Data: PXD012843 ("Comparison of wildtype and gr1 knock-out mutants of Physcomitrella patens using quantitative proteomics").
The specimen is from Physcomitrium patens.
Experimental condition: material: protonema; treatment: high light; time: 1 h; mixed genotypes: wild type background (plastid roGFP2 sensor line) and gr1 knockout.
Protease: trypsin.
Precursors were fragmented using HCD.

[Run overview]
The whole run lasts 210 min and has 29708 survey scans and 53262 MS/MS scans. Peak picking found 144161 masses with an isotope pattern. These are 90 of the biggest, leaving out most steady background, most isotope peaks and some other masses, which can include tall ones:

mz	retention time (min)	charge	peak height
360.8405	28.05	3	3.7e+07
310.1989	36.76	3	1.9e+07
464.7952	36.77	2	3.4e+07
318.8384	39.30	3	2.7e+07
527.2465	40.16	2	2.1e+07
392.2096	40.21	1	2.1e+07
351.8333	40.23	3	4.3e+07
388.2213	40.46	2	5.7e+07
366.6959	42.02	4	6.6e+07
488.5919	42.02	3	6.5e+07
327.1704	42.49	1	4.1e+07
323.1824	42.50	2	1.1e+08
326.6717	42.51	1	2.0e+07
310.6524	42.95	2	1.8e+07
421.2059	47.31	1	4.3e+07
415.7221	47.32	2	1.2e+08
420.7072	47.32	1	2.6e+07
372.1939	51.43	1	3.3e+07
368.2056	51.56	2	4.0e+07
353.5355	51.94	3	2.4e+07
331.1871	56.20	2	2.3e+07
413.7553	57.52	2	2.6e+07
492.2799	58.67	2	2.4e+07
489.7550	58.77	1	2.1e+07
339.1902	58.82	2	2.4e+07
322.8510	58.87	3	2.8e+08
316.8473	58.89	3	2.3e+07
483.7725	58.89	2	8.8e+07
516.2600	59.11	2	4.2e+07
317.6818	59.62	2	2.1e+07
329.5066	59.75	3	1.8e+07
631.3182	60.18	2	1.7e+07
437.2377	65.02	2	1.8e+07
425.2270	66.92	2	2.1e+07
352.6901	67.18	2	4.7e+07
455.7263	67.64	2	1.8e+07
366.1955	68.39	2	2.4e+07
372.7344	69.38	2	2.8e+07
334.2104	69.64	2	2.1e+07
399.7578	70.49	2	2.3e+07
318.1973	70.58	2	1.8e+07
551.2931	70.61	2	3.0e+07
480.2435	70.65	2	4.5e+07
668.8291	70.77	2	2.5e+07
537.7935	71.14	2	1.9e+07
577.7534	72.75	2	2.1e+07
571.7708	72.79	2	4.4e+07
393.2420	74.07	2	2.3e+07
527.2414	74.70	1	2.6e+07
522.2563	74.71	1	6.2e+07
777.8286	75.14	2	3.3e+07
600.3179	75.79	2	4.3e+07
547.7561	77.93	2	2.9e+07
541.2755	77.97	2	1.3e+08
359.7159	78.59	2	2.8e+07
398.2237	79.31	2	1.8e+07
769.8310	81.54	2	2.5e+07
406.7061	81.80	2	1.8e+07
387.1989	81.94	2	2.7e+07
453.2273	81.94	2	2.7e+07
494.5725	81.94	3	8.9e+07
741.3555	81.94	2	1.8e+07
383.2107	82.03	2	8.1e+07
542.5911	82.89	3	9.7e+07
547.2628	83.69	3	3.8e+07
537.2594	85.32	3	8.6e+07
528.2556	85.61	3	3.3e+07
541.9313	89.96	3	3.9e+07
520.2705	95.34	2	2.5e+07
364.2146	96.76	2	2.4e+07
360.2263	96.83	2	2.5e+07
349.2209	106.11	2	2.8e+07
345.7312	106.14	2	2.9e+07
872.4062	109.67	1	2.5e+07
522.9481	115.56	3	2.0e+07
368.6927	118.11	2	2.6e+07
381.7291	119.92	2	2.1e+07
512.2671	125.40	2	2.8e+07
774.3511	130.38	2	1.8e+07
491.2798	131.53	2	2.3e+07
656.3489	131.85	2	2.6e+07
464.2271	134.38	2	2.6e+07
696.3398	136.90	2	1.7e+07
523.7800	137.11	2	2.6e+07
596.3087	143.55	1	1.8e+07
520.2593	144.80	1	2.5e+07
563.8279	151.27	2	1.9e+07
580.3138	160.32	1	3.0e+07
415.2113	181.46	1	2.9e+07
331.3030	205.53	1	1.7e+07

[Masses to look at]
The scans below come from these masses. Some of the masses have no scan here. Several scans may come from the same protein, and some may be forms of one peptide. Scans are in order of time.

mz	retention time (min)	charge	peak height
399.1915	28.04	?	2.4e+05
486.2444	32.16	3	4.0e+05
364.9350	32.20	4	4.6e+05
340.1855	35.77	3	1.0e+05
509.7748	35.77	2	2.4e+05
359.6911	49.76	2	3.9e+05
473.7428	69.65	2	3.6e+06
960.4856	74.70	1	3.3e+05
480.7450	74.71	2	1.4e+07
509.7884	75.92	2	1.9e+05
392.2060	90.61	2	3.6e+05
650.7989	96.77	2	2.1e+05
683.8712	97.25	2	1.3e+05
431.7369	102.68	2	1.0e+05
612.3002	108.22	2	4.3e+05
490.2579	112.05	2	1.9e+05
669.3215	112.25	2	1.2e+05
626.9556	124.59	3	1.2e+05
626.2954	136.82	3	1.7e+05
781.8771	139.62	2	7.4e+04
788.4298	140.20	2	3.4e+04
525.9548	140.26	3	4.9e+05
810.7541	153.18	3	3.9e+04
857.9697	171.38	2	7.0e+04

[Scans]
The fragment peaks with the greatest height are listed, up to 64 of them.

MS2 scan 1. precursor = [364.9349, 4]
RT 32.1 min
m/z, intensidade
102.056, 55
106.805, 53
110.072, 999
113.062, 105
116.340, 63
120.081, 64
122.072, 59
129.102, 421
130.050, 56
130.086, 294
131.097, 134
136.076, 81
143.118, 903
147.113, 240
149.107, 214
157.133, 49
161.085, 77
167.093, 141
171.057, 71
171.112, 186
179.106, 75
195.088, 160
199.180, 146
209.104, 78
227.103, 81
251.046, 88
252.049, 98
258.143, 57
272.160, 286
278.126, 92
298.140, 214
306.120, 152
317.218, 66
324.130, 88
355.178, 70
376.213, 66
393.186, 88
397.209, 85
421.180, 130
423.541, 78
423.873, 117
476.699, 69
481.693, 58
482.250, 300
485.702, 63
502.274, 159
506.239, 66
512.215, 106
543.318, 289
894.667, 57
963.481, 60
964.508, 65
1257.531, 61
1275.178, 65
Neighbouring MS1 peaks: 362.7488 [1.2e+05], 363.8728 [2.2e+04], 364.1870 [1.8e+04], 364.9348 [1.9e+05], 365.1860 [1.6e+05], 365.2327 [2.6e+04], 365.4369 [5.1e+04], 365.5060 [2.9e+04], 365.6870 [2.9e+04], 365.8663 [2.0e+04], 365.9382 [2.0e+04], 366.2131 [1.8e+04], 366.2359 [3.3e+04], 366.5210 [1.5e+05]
Peak identities:
ion	m/z
y1+ +K	147.113
y3+ +AV	317.218
y5+ +PE	543.318
y5++	272.160
y7++ +AH	376.213
y9+ +PD	963.481
y9++	482.250
b2+ +AV	171.112
b10++	506.239
y1-H2O+	129.102
y1-NH3+	130.086
a2+	143.118
internal GH-CO	167.093
internal GH	195.088
internal AH	209.104
internal PE	227.103
internal PEA	298.140
internal EGH-H2O	306.120
internal EGH	324.130
internal PEAV	397.209
internal EGHP	421.180
imm E	102.056
imm H	110.072
Call: AVEGHPDAHPEAVK
Probability correct: 0.99
Source protein: Uncharacterized protein (LOC112291882, A9TVT2)

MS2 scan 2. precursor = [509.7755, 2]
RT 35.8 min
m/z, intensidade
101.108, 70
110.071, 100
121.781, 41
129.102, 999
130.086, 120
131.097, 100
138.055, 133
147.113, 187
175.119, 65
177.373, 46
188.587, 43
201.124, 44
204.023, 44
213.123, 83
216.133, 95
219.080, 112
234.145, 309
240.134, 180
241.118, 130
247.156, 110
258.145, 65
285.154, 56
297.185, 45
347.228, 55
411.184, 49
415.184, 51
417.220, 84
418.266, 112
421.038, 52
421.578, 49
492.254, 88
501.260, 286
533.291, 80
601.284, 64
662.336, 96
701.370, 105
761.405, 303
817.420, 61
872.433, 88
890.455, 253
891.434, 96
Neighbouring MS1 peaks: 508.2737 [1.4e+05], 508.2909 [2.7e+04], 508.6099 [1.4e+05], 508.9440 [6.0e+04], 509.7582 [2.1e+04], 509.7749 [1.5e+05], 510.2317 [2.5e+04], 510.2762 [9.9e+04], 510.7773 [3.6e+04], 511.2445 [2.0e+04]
Peak identities:
ion	m/z
y1+ +K	147.113
y2+ +S	234.145
y3+ +L	347.228
y4+ +A	418.266
y5+ +D	533.291
y6+ +E	662.336
y7+ +V	761.405
y8+ +E	890.455
b2+ +KE	258.145
b5+ +VED	601.284
b8+ +ALS	872.433
y1-H2O+	129.102
y1-NH3+	130.086
y2-H2O+	216.133
y4-NH3++	201.124
b2-H2O+	240.134
b2-NH3+	241.118
a1+	101.108
precursor-NH3++	501.260
internal VEDA	415.184
Call: KEVEDALSK
Probability correct: 0.99
Source protein: Pyruvate dehydrogenase E1 component subunit alpha (LOC112280645, A0A7I4DNF0)

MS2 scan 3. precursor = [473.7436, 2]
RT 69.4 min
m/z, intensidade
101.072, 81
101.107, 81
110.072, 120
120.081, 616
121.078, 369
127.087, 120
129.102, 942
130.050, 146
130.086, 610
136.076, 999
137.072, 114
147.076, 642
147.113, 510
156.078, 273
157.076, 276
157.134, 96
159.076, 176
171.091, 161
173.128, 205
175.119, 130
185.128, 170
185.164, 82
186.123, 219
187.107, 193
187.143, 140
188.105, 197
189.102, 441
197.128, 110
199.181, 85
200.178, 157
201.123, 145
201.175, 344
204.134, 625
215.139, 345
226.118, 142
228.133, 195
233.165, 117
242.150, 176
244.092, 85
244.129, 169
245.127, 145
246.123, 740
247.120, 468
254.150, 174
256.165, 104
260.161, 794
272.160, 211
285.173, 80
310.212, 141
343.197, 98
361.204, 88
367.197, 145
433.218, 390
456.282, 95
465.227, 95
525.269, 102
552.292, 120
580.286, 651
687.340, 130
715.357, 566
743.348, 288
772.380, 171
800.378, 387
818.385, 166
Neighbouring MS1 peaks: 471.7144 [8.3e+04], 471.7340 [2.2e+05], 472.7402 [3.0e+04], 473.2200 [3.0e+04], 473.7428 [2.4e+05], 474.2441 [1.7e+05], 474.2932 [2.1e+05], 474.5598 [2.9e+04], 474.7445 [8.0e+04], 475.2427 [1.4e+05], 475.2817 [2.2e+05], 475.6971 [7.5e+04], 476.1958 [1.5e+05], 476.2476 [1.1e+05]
Peak identities:
ion	m/z
y1+ +K	147.113
y2+ +G	204.134
y3+ +Y	367.197
b3+ +RFE	433.218
b4+ +F	580.286
b5+ +Y	743.348
b6+ +G	800.378
y1-H2O+	129.102
y1-NH3+	130.086
y2-H2O+	186.123
y2-NH3+	187.107
a4+	552.292
a5+	715.357
a6+	772.380
precursor-NH3++	465.227
imm K	101.107
imm F	120.081
imm Y	136.076
Call: RFEFYGK
Probability correct: 0.80
Source protein: Photosystem I reaction center subunit III (LOC112274119, A0A2K1IR80), if the peptide is right

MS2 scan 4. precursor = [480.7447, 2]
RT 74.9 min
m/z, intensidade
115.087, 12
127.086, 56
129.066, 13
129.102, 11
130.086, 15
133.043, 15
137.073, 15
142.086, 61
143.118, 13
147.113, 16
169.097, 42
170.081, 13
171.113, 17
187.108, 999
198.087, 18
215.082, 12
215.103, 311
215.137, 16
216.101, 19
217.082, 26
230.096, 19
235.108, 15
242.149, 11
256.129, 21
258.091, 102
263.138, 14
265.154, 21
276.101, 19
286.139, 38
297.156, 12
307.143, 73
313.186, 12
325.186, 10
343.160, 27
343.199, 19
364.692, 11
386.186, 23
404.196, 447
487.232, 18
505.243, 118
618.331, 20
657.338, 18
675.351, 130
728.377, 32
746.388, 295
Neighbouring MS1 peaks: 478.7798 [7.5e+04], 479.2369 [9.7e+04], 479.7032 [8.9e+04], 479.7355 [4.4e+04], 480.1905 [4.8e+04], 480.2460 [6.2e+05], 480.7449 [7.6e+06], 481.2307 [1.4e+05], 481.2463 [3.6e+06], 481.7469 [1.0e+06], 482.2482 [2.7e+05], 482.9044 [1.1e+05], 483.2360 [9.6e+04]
Peak identities:
ion	m/z
y1+ +K	147.113
y2+ +C[+57.0215]	307.143
y3+ +P	404.196
y4+ +T	505.243
y5+ +L	618.331
y6+ +G	675.351
y7+ +A	746.388
b2+ +DV	215.103
b3+ +A	286.139
b4+ +G	343.160
y1-H2O+	129.102
y1-NH3+	130.086
y3-H2O+	386.186
y4-H2O+	487.232
y6-H2O+	657.338
y7-H2O+	728.377
y7-H2O++	364.692
a2+	187.108
internal AG	129.066
internal VA-CO	143.118
internal VA	171.113
internal LT	215.137
internal PC[+57.0215]-CO	230.096
internal AGL	242.149
internal PC[+57.0215]	258.091
internal AGLT	343.199
imm C(cam)	133.043
Call: DVAGLTPC[+57.0215]K
Probability correct: 0.99
Source protein: Photosystem I reaction center subunit III (LOC112274119, A0A2K1IR80)

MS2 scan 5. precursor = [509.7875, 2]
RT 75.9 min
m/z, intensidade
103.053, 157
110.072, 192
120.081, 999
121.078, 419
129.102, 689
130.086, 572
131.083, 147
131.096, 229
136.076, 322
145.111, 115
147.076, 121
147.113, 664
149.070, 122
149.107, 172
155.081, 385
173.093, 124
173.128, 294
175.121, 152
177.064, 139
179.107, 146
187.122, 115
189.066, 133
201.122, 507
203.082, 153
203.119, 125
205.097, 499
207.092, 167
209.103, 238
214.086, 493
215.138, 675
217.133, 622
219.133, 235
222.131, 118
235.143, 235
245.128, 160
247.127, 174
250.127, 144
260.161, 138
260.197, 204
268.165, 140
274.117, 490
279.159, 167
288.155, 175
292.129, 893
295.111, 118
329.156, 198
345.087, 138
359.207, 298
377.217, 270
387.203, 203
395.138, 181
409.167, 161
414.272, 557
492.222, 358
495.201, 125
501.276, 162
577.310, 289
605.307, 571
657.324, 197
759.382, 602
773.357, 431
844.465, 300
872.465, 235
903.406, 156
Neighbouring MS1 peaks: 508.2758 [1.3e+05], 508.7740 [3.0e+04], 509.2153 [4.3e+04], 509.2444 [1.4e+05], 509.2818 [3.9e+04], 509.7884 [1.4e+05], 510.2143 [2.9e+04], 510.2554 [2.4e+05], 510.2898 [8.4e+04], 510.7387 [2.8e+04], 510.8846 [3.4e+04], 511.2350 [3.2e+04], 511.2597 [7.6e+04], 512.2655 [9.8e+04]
Peak identities:
ion	m/z
y1+ +K	147.113
y2+ +L	260.197
y4+ +PG	414.272
b3+ +RGD	329.156
b4+ +Y	492.222
b5+ +I	605.307
b7+ +PG	759.382
b8+ +L	872.465
y1-H2O+	129.102
y1-NH3+	130.086
y8-H2O+	844.465
a5+	577.310
precursor-NH3++	501.276
internal IPG	268.165
imm Y	136.076
Call: RGDYIPGLK
Probability correct: 0.98
Source protein: Pyruvate dehydrogenase E1 component subunit alpha (LOC112280645, A0A7I4DNF0)

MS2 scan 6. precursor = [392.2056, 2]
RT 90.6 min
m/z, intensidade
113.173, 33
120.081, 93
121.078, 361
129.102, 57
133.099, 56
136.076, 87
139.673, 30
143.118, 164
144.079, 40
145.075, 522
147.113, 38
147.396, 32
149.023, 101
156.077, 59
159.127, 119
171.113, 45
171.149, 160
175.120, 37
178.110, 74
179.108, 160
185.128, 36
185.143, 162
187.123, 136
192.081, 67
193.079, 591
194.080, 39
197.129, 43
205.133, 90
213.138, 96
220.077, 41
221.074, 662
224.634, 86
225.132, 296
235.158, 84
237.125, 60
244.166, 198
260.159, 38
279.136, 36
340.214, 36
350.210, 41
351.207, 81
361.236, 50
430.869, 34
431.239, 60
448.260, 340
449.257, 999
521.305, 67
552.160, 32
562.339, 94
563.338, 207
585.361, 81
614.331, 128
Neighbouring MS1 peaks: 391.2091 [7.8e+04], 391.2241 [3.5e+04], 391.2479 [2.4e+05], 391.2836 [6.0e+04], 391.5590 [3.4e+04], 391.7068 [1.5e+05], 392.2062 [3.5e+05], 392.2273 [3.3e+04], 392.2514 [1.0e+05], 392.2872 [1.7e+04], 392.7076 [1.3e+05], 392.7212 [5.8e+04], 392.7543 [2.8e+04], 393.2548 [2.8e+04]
Peak identities: no ion series assigned
Call: unidentified

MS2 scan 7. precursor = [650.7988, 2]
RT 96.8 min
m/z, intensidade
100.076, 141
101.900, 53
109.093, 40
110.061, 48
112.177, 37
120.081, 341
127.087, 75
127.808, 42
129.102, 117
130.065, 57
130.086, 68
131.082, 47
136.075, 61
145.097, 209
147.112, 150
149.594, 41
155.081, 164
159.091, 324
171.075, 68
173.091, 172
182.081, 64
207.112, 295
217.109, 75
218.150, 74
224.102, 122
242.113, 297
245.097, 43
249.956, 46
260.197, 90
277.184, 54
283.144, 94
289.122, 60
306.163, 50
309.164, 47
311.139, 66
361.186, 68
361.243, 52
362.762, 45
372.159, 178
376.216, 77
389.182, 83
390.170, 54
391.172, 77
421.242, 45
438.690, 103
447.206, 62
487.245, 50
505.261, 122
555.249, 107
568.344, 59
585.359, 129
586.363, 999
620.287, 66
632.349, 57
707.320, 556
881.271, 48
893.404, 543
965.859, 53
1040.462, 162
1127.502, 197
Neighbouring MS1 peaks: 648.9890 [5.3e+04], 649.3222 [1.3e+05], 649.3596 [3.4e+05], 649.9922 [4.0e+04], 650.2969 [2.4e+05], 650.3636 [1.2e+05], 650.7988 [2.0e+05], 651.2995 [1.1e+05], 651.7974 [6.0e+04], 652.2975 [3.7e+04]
Peak identities:
ion	m/z
y1+ +K	147.112
y2+ +A	218.150
y4+ +SA	376.216
y5+ +E	505.261
y6+ +D	620.287
y7+ +S	707.320
y8+ +W	893.404
y8++	447.206
y9+ +F	1040.462
y10+ +S	1127.502
b2+ +AT	173.091
y1-H2O+	129.102
y1-NH3+	130.086
y5-H2O+	487.245
y8-NH3++	438.690
y10-H2O++	555.249
b2-H2O+	155.081
b3-H2O+	242.113
b4-H2O+	389.182
a2+	145.097
imm F	120.081
imm W	159.091
Call: ATSFWSDESAAK isolated at M+1
Probability correct: 0.99
Source protein: HMA domain-containing protein (LOC112293657, A9SR07)

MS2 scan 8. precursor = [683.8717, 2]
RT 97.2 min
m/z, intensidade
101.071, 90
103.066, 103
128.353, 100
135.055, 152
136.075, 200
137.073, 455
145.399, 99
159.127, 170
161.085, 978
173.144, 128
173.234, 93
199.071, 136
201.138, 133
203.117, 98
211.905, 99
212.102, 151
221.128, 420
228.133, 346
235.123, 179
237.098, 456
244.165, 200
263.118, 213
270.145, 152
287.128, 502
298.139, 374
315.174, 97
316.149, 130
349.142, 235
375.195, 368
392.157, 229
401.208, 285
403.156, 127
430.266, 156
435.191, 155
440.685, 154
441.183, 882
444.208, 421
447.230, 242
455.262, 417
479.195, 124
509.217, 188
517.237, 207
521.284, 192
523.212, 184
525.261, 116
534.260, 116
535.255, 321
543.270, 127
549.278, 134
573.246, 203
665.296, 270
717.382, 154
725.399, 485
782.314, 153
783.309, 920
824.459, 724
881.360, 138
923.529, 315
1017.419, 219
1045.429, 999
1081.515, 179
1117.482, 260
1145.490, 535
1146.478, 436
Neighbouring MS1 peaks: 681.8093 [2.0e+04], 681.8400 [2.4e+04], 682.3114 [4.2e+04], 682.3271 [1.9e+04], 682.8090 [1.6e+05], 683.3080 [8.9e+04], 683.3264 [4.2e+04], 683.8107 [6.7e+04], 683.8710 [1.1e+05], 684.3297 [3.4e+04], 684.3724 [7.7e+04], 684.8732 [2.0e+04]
Peak identities:
ion	m/z
y2+ +PK	244.165
y4+ +PN	455.262
y7+ +GVN	725.399
y8+ +V	824.459
y9+ +V	923.529
b3+ +DTV	316.149
b4+ +Q	444.208
b2-H2O+	199.071
b3-H2O+	298.139
b5-H2O+	525.261
imm Q	101.071
Call: DTVQVVGVNPNPK
Probability correct: 0.99
Source protein: Methyltransferase type 11 domain-containing protein (LOC112291881, A0A7I4AQR4)

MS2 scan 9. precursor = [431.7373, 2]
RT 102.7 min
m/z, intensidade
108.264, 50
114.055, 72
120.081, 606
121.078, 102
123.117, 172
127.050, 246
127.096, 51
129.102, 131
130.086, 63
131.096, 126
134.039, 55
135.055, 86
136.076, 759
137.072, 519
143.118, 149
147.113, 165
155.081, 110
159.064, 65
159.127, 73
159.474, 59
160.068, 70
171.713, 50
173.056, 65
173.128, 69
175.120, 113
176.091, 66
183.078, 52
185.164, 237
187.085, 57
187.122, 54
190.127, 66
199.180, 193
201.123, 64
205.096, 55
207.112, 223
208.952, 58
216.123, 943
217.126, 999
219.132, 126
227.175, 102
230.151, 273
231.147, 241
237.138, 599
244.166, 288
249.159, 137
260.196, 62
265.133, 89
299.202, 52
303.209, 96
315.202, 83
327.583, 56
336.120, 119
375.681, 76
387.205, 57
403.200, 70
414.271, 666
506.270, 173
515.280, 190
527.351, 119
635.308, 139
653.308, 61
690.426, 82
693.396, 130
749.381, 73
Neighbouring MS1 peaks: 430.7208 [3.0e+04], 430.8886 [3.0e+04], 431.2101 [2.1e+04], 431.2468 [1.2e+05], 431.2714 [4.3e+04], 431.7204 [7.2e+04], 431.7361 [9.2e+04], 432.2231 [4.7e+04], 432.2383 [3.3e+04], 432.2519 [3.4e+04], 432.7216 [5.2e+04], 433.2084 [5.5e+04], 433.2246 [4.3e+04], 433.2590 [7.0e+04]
Against scan 5, the neutral mass is about 156.10 Da lighter. Shared peaks include that scan's y1+, y2+ and y4+. Moved by the same mass: scan 5's b3+ to 173.056 (b2+ here), b4+ to 336.120 (b3+ here).
Peak identities:
ion	m/z
y1+ +K	147.113
y2+ +L	260.196
y4+ +PG	414.271
y5+ +I	527.351
b2+ +GD	173.056
b3+ +Y	336.120
y1-H2O+	129.102
y1-NH3+	130.086
imm Y	136.076
Call: GDYIPGLK
Probability correct: 0.98
Source protein: Pyruvate dehydrogenase E1 component subunit alpha (LOC112280645, A0A7I4DNF0)

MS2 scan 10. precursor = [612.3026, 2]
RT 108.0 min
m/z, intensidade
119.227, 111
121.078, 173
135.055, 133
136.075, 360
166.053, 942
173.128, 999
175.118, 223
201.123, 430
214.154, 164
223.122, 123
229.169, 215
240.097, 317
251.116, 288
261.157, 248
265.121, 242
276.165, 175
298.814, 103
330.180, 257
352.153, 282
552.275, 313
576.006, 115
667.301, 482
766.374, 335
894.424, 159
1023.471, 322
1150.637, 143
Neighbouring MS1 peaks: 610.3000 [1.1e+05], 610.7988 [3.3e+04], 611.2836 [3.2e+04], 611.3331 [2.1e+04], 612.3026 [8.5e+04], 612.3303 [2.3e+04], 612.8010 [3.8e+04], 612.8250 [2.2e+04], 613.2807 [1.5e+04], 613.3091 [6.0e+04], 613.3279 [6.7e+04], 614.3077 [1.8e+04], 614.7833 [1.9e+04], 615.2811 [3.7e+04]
Peak identities:
ion	m/z
y1+ +R	175.118
y2+ +T	276.165
y4+ +EF	552.275
y5+ +D	667.301
y6+ +V	766.374
y7+ +Q	894.424
y8+ +E	1023.471
b2+ +SL	201.123
a2+	173.128
Call: SLEQVDEFTR
Probability correct: 0.99
Source protein: Cytochrome b559 subunit alpha (psbE, Q6YXL9)

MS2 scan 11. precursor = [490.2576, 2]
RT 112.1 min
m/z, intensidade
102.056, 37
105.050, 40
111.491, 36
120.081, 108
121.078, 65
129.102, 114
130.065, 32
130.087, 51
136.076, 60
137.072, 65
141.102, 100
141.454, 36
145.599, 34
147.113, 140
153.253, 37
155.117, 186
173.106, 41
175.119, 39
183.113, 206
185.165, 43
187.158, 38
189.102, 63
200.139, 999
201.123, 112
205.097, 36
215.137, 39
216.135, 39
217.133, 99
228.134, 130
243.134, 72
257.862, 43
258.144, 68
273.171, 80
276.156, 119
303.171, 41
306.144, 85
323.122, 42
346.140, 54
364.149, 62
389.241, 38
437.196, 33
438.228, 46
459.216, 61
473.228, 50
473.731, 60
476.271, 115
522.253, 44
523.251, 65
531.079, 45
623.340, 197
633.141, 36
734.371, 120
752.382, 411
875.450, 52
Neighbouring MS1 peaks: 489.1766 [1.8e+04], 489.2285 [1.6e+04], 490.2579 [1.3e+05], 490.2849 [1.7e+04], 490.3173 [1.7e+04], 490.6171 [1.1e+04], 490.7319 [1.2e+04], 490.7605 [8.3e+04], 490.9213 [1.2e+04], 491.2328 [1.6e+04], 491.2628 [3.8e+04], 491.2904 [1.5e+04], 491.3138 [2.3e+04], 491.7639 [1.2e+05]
Peak identities:
ion	m/z
y1+ +K	147.113
y2+ +E	276.156
y3+ +L	389.241
y4+ +S	476.271
y5+ +F	623.340
y6+ +E	752.382
b2+ +NI	228.134
y1-H2O+	129.102
y1-NH3+	130.087
y2-H2O+	258.144
y5-H2O++	303.171
y6-H2O+	734.371
a2+	200.139
internal SL-H2O	183.113
internal SL	201.123
internal IE-CO	215.137
internal IE	243.134
internal EFS-H2O	346.140
internal EFS	364.149
imm E	102.056
imm F	120.081
Call: NIEFSLEK
Probability correct: 0.99
Source protein: NAD(P)H-quinone oxidoreductase subunit 5, chloroplastic (ndhF, Q6YXQ6)

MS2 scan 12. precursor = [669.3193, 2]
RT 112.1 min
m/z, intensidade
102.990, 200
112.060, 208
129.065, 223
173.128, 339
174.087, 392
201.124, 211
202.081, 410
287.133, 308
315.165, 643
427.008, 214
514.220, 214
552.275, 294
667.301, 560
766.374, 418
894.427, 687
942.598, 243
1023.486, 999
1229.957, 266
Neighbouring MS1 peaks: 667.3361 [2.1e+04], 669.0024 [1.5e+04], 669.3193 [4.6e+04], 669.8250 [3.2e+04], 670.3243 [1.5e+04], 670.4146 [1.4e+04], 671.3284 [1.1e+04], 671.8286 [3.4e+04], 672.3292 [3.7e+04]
Compared with scan 10, this peptide measures about 114.03 Da heavier. The peaks in common include scan 10's y4+, y5+, y6+ and y7+. Moved by the same mass: that scan's b2+ to 315.165 (b3+ here).
Peak identities:
ion	m/z
y4+	552.275
y5+ +D	667.301
y6+ +V	766.374
y7+ +Q	894.427
b2+ +NS	202.081
b3+ +L	315.165
a2+	174.087
internal SL-CO	173.128
internal SL	201.124
Call: NSLEQVDEFTR
Probability correct: 0.99
Source protein: Cytochrome b559 subunit alpha (psbE, Q6YXL9)

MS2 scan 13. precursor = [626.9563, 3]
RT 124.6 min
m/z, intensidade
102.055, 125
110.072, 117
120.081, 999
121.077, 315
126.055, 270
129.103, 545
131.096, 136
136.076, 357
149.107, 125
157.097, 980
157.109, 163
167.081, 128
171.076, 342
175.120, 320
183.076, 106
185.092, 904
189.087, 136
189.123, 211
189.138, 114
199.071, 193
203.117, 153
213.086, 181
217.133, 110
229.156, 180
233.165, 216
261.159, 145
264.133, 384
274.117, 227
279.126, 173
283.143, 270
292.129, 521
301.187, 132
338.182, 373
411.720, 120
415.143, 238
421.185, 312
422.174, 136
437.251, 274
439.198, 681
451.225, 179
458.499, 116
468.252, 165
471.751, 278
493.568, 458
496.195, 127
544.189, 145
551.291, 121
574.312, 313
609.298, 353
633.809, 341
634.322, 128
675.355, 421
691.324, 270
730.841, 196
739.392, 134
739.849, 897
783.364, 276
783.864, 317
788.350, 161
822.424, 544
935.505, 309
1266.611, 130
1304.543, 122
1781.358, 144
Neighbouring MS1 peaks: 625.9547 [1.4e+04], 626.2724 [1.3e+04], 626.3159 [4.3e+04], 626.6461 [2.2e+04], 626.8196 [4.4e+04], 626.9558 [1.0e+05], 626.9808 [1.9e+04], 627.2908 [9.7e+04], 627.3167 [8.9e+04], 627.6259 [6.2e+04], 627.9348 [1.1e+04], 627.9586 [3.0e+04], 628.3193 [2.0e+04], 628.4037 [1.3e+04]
Peak identities:
ion	m/z
y1+ +R	175.120
y2+ +Y	338.182
y3+ +V	437.251
y4+ +H	574.312
y5+ +T	675.355
y6+ +F	822.424
y6++	411.720
y7+ +L	935.505
y7++	468.252
y10+ +SDE	1266.611
y10++	633.809
y11++ +D	691.324
y12++ +P	739.849
y13++ +S	783.364
y1-H2O+	157.109
y12-H2O++	730.841
b2-H2O+	199.071
a1+	102.055
a2+	189.087
internal PDSD	415.143
internal PDSDE	544.189
imm H	110.072
imm F	120.081
imm Y	136.076
y13++ iso1	783.864
Call: ESPSPDSDELFTHVYR
Probability correct: 0.99
Source protein: Pyruvate dehydrogenase E1 component subunit alpha (LOC112280645, A0A7I4DNF0)

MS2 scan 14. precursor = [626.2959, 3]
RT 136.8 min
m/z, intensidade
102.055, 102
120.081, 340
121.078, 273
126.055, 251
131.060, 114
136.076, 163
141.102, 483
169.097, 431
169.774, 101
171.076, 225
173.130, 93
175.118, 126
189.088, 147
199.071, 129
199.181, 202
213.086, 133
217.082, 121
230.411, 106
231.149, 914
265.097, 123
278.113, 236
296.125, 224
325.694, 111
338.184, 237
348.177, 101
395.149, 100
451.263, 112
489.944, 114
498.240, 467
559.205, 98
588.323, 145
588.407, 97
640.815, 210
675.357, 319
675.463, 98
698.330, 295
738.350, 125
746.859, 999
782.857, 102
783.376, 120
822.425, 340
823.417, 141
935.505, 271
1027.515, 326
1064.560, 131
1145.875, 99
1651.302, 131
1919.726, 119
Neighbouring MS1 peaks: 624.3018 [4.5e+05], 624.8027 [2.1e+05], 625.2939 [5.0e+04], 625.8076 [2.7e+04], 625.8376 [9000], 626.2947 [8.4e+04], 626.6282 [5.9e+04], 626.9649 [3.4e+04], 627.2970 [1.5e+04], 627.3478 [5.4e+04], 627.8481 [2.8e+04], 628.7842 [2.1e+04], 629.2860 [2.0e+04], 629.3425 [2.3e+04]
Peak identities:
ion	m/z
y1+ +R	175.118
y2+ +Y	338.184
y3+ +I	451.263
y4+ +H	588.323
y5+ +S	675.357
y6+ +F	822.425
y7+ +L	935.505
y8+ +E	1064.560
y10++ +SE	640.815
y11++ +D	698.330
y12++ +P	746.859
b2+ +ES	217.082
y12-NH3++	738.350
b2-H2O+	199.071
b3-H2O+	296.125
a1+	102.055
a2+	189.088
internal PA-CO	141.102
internal PA	169.097
internal PD	213.086
imm F	120.081
imm Y	136.076
Call: ESPAPDSEELFSHIYR
Probability correct: 0.99
Source protein: a variant or close relative of Pyruvate dehydrogenase E1 component subunit alpha (LOC112280645, A0A7I4DNF0)

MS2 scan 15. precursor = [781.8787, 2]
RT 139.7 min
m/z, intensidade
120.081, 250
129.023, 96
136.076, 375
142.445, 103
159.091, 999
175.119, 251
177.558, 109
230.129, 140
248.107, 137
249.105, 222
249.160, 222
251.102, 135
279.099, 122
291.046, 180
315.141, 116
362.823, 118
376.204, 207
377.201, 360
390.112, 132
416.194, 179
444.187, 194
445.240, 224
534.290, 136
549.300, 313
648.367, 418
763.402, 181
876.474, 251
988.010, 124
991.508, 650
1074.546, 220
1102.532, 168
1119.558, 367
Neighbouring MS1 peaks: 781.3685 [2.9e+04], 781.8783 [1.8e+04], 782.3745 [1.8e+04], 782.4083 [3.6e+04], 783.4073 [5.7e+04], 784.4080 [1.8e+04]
Peak identities:
ion	m/z
y1+ +R	175.119
y5+	549.300
y6+ +V	648.367
y7+ +D	763.402
y8+ +L	876.474
y9+ +D	991.508
y10+ +Q	1119.558
b4+	444.187
y4-NH3+	445.240
y10-NH3+	1102.532
a4+	416.194
imm W	159.091
Call: GEAWQDLDVSSSIR
Probability correct: 0.99
Source protein: Diacylglycerol kinase (LOC112280205, A0A2K1KTW9)

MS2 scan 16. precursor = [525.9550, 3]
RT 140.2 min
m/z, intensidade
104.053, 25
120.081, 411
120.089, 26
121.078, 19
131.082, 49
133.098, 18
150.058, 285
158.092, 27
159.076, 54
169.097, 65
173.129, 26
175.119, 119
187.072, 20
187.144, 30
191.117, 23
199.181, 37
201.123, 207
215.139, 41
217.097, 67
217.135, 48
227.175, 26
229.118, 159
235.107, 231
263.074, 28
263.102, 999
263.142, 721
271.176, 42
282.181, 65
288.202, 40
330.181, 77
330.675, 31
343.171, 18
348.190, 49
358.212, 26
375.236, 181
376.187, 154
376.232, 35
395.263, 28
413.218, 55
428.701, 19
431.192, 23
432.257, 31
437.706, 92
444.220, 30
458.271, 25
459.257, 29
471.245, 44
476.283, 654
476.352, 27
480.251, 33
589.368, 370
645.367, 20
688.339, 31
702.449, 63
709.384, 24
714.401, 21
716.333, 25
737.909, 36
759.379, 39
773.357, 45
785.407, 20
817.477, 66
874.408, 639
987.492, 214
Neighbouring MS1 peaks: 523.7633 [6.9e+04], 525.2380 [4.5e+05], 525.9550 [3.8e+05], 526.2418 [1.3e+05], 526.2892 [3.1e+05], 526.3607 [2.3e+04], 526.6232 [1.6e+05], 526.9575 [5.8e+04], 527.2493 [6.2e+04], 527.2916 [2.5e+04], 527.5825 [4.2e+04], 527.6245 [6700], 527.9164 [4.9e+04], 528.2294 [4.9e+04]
Peak identities:
ion	m/z
y1+ +R	175.119
y2+ +I	288.202
y3+ +S	375.236
y4+ +T	476.283
y5+ +I	589.368
y6+ +I	702.449
y7+ +D	817.477
y13++	737.909
b2+ +TG	159.076
b4+ +ER	444.220
b6+ +PF	688.339
b7+ +A	759.379
b8+ +D	874.408
b8++	437.706
b9+ +I	987.492
y1-NH3+	158.092
y2-NH3+	271.176
y3-NH3+	358.212
y4-H2O+	458.271
y4-NH3+	459.257
b8-H2O++	428.701
a2+	131.082
internal SI-CO	173.129
internal GE	187.072
internal IT-CO	187.144
internal II-CO	199.181
internal SI	201.123
internal IT	215.139
internal II	227.175
internal DI	229.118
internal GER	343.171
internal PFAD	431.192
imm F	120.081
Call: TGERPFADIITSIR
Probability correct: 0.99
Source protein: Cytochrome b559 subunit alpha (psbE, Q6YXL9)

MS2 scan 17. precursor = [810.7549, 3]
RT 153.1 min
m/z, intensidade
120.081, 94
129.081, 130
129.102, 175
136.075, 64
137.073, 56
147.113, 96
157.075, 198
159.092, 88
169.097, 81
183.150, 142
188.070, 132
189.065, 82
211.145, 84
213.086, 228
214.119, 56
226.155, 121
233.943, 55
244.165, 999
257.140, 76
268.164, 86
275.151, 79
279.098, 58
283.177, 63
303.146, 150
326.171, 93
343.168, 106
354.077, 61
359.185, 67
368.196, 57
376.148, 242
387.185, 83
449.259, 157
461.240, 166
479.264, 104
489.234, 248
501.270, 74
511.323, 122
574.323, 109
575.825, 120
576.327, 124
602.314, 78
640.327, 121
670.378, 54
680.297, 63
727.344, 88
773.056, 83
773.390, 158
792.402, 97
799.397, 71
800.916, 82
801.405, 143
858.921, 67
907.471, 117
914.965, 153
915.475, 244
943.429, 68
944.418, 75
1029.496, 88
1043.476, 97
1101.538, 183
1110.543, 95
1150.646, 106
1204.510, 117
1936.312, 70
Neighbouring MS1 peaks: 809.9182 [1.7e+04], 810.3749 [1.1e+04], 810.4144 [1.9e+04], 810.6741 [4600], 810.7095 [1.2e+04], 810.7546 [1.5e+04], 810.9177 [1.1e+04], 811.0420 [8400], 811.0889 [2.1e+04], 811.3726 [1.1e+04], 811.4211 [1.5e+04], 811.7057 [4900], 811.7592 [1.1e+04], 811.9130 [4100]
Peak identities:
ion	m/z
y1+ +K	147.113
y2+ +P	244.165
y5+ +PAV	511.323
y11+	1150.646
y11++	575.825
y15++	800.916
y17++ +LD	914.965
y20++ +DYI	1110.543
y21+++ +P	773.056
b2+ +LP	211.145
b3+ +D	326.171
b4+ +Y	489.234
b5+ +I	602.314
y1-H2O+	129.102
y2-H2O+	226.155
y15-NH3++	792.402
y20-H2O++	1101.538
a2+	183.150
a4+	461.240
a5+	574.323
internal PAV	268.164
internal PGK	283.177
internal PDY	376.148
internal PGKDEI	640.327
imm Y	136.075
y11++ iso1	576.327
y21+++ iso1	773.390
Call: LPDYILDYEGTPGKDEIPAVPK
Probability correct: 0.90
Source protein: Diacylglycerol kinase (LOC112280205, A0A2K1KTW9)

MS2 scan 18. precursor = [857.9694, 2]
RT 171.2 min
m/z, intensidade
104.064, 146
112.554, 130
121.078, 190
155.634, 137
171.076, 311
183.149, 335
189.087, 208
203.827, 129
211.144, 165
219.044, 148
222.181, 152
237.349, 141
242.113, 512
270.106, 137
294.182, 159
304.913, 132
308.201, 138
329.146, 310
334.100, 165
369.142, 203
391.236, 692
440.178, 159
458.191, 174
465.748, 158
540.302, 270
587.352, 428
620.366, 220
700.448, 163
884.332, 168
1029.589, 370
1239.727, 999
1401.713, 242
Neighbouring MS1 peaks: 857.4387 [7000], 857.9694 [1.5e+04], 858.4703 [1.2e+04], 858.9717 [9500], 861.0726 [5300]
Peak identities:
ion	m/z
y2+ +FK	294.182
y3+ +P	391.236
y5+ +PV	587.352
y6+ +I	700.448
y9+ +TLD	1029.589
y11+ +PI	1239.727
y11++	620.366
b2+ +ST	189.087
b2-H2O+	171.076
b3-H2O+	242.113
b4-H2O+	329.146
b5-H2O+	458.191
internal PI-CO	183.149
internal PI	211.144
internal PITLD	540.302
Call: STASEPITLDIPVPFK
Probability correct: 0.90
Source protein: Pyruvate dehydrogenase E1 component subunit alpha (LOC112280645, A0A7I4DNF0)

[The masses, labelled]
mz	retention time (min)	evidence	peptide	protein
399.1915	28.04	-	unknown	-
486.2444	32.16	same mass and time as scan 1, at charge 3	AVEGHPDAHPEAVK	Uncharacterized protein (A9TVT2)
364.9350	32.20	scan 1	AVEGHPDAHPEAVK	Uncharacterized protein (A9TVT2)
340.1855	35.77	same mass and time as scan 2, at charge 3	KEVEDALSK	Pyruvate dehydrogenase E1 component subunit alpha (A0A7I4DNF0)
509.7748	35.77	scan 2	KEVEDALSK	Pyruvate dehydrogenase E1 component subunit alpha (A0A7I4DNF0)
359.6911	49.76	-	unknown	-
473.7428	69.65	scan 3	RFEFYGK (uncertain)	Photosystem I reaction center subunit III (A0A2K1IR80), if the peptide is right
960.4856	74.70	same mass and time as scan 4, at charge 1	DVAGLTPC[+57.0215]K	Photosystem I reaction center subunit III (A0A2K1IR80)
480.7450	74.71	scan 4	DVAGLTPC[+57.0215]K	Photosystem I reaction center subunit III (A0A2K1IR80)
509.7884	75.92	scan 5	RGDYIPGLK	Pyruvate dehydrogenase E1 component subunit alpha (A0A7I4DNF0)
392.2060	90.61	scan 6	unknown	-
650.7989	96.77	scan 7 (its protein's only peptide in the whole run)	ATSFWSDESAAK isolated at M+1	HMA domain-containing protein (A9SR07) (rests on one peptide)
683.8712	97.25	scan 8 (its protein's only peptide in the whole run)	DTVQVVGVNPNPK	Methyltransferase type 11 domain-containing protein (A0A7I4AQR4) (rests on one peptide)
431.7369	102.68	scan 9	GDYIPGLK	Pyruvate dehydrogenase E1 component subunit alpha (A0A7I4DNF0)
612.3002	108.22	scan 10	SLEQVDEFTR	psbE
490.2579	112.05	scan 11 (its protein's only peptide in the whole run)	NIEFSLEK	ndhF (rests on one peptide)
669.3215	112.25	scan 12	NSLEQVDEFTR	psbE
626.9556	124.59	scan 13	ESPSPDSDELFTHVYR	Pyruvate dehydrogenase E1 component subunit alpha (A0A7I4DNF0)
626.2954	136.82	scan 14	ESPAPDSEELFSHIYR	a variant or close relative of Pyruvate dehydrogenase E1 component subunit alpha (A0A7I4DNF0)
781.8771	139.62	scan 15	GEAWQDLDVSSSIR	Diacylglycerol kinase (A0A2K1KTW9)
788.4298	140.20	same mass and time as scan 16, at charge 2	TGERPFADIITSIR	psbE
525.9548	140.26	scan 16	TGERPFADIITSIR	psbE
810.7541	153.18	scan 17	LPDYILDYEGTPGKDEIPAVPK	Diacylglycerol kinase (A0A2K1KTW9)
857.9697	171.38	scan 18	STASEPITLDIPVPFK	Pyruvate dehydrogenase E1 component subunit alpha (A0A7I4DNF0)

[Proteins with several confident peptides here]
- Scans 2, 5, 9, 13, 14 and 18: 6 peptides of Pyruvate dehydrogenase E1 component subunit alpha (LOC112280645, A0A7I4DNF0) or of its close relatives.
- Scans 10, 12 and 16: 3 peptides of Cytochrome b559 subunit alpha (psbE, Q6YXL9). These scans cover residues 5-18 and 71-81 of its 83 residues.
- Scans 15 and 17: 2 peptides of Diacylglycerol kinase (LOC112280205, A0A2K1KTW9). These scans cover residues 19-40 and 301-314 of its 475 residues.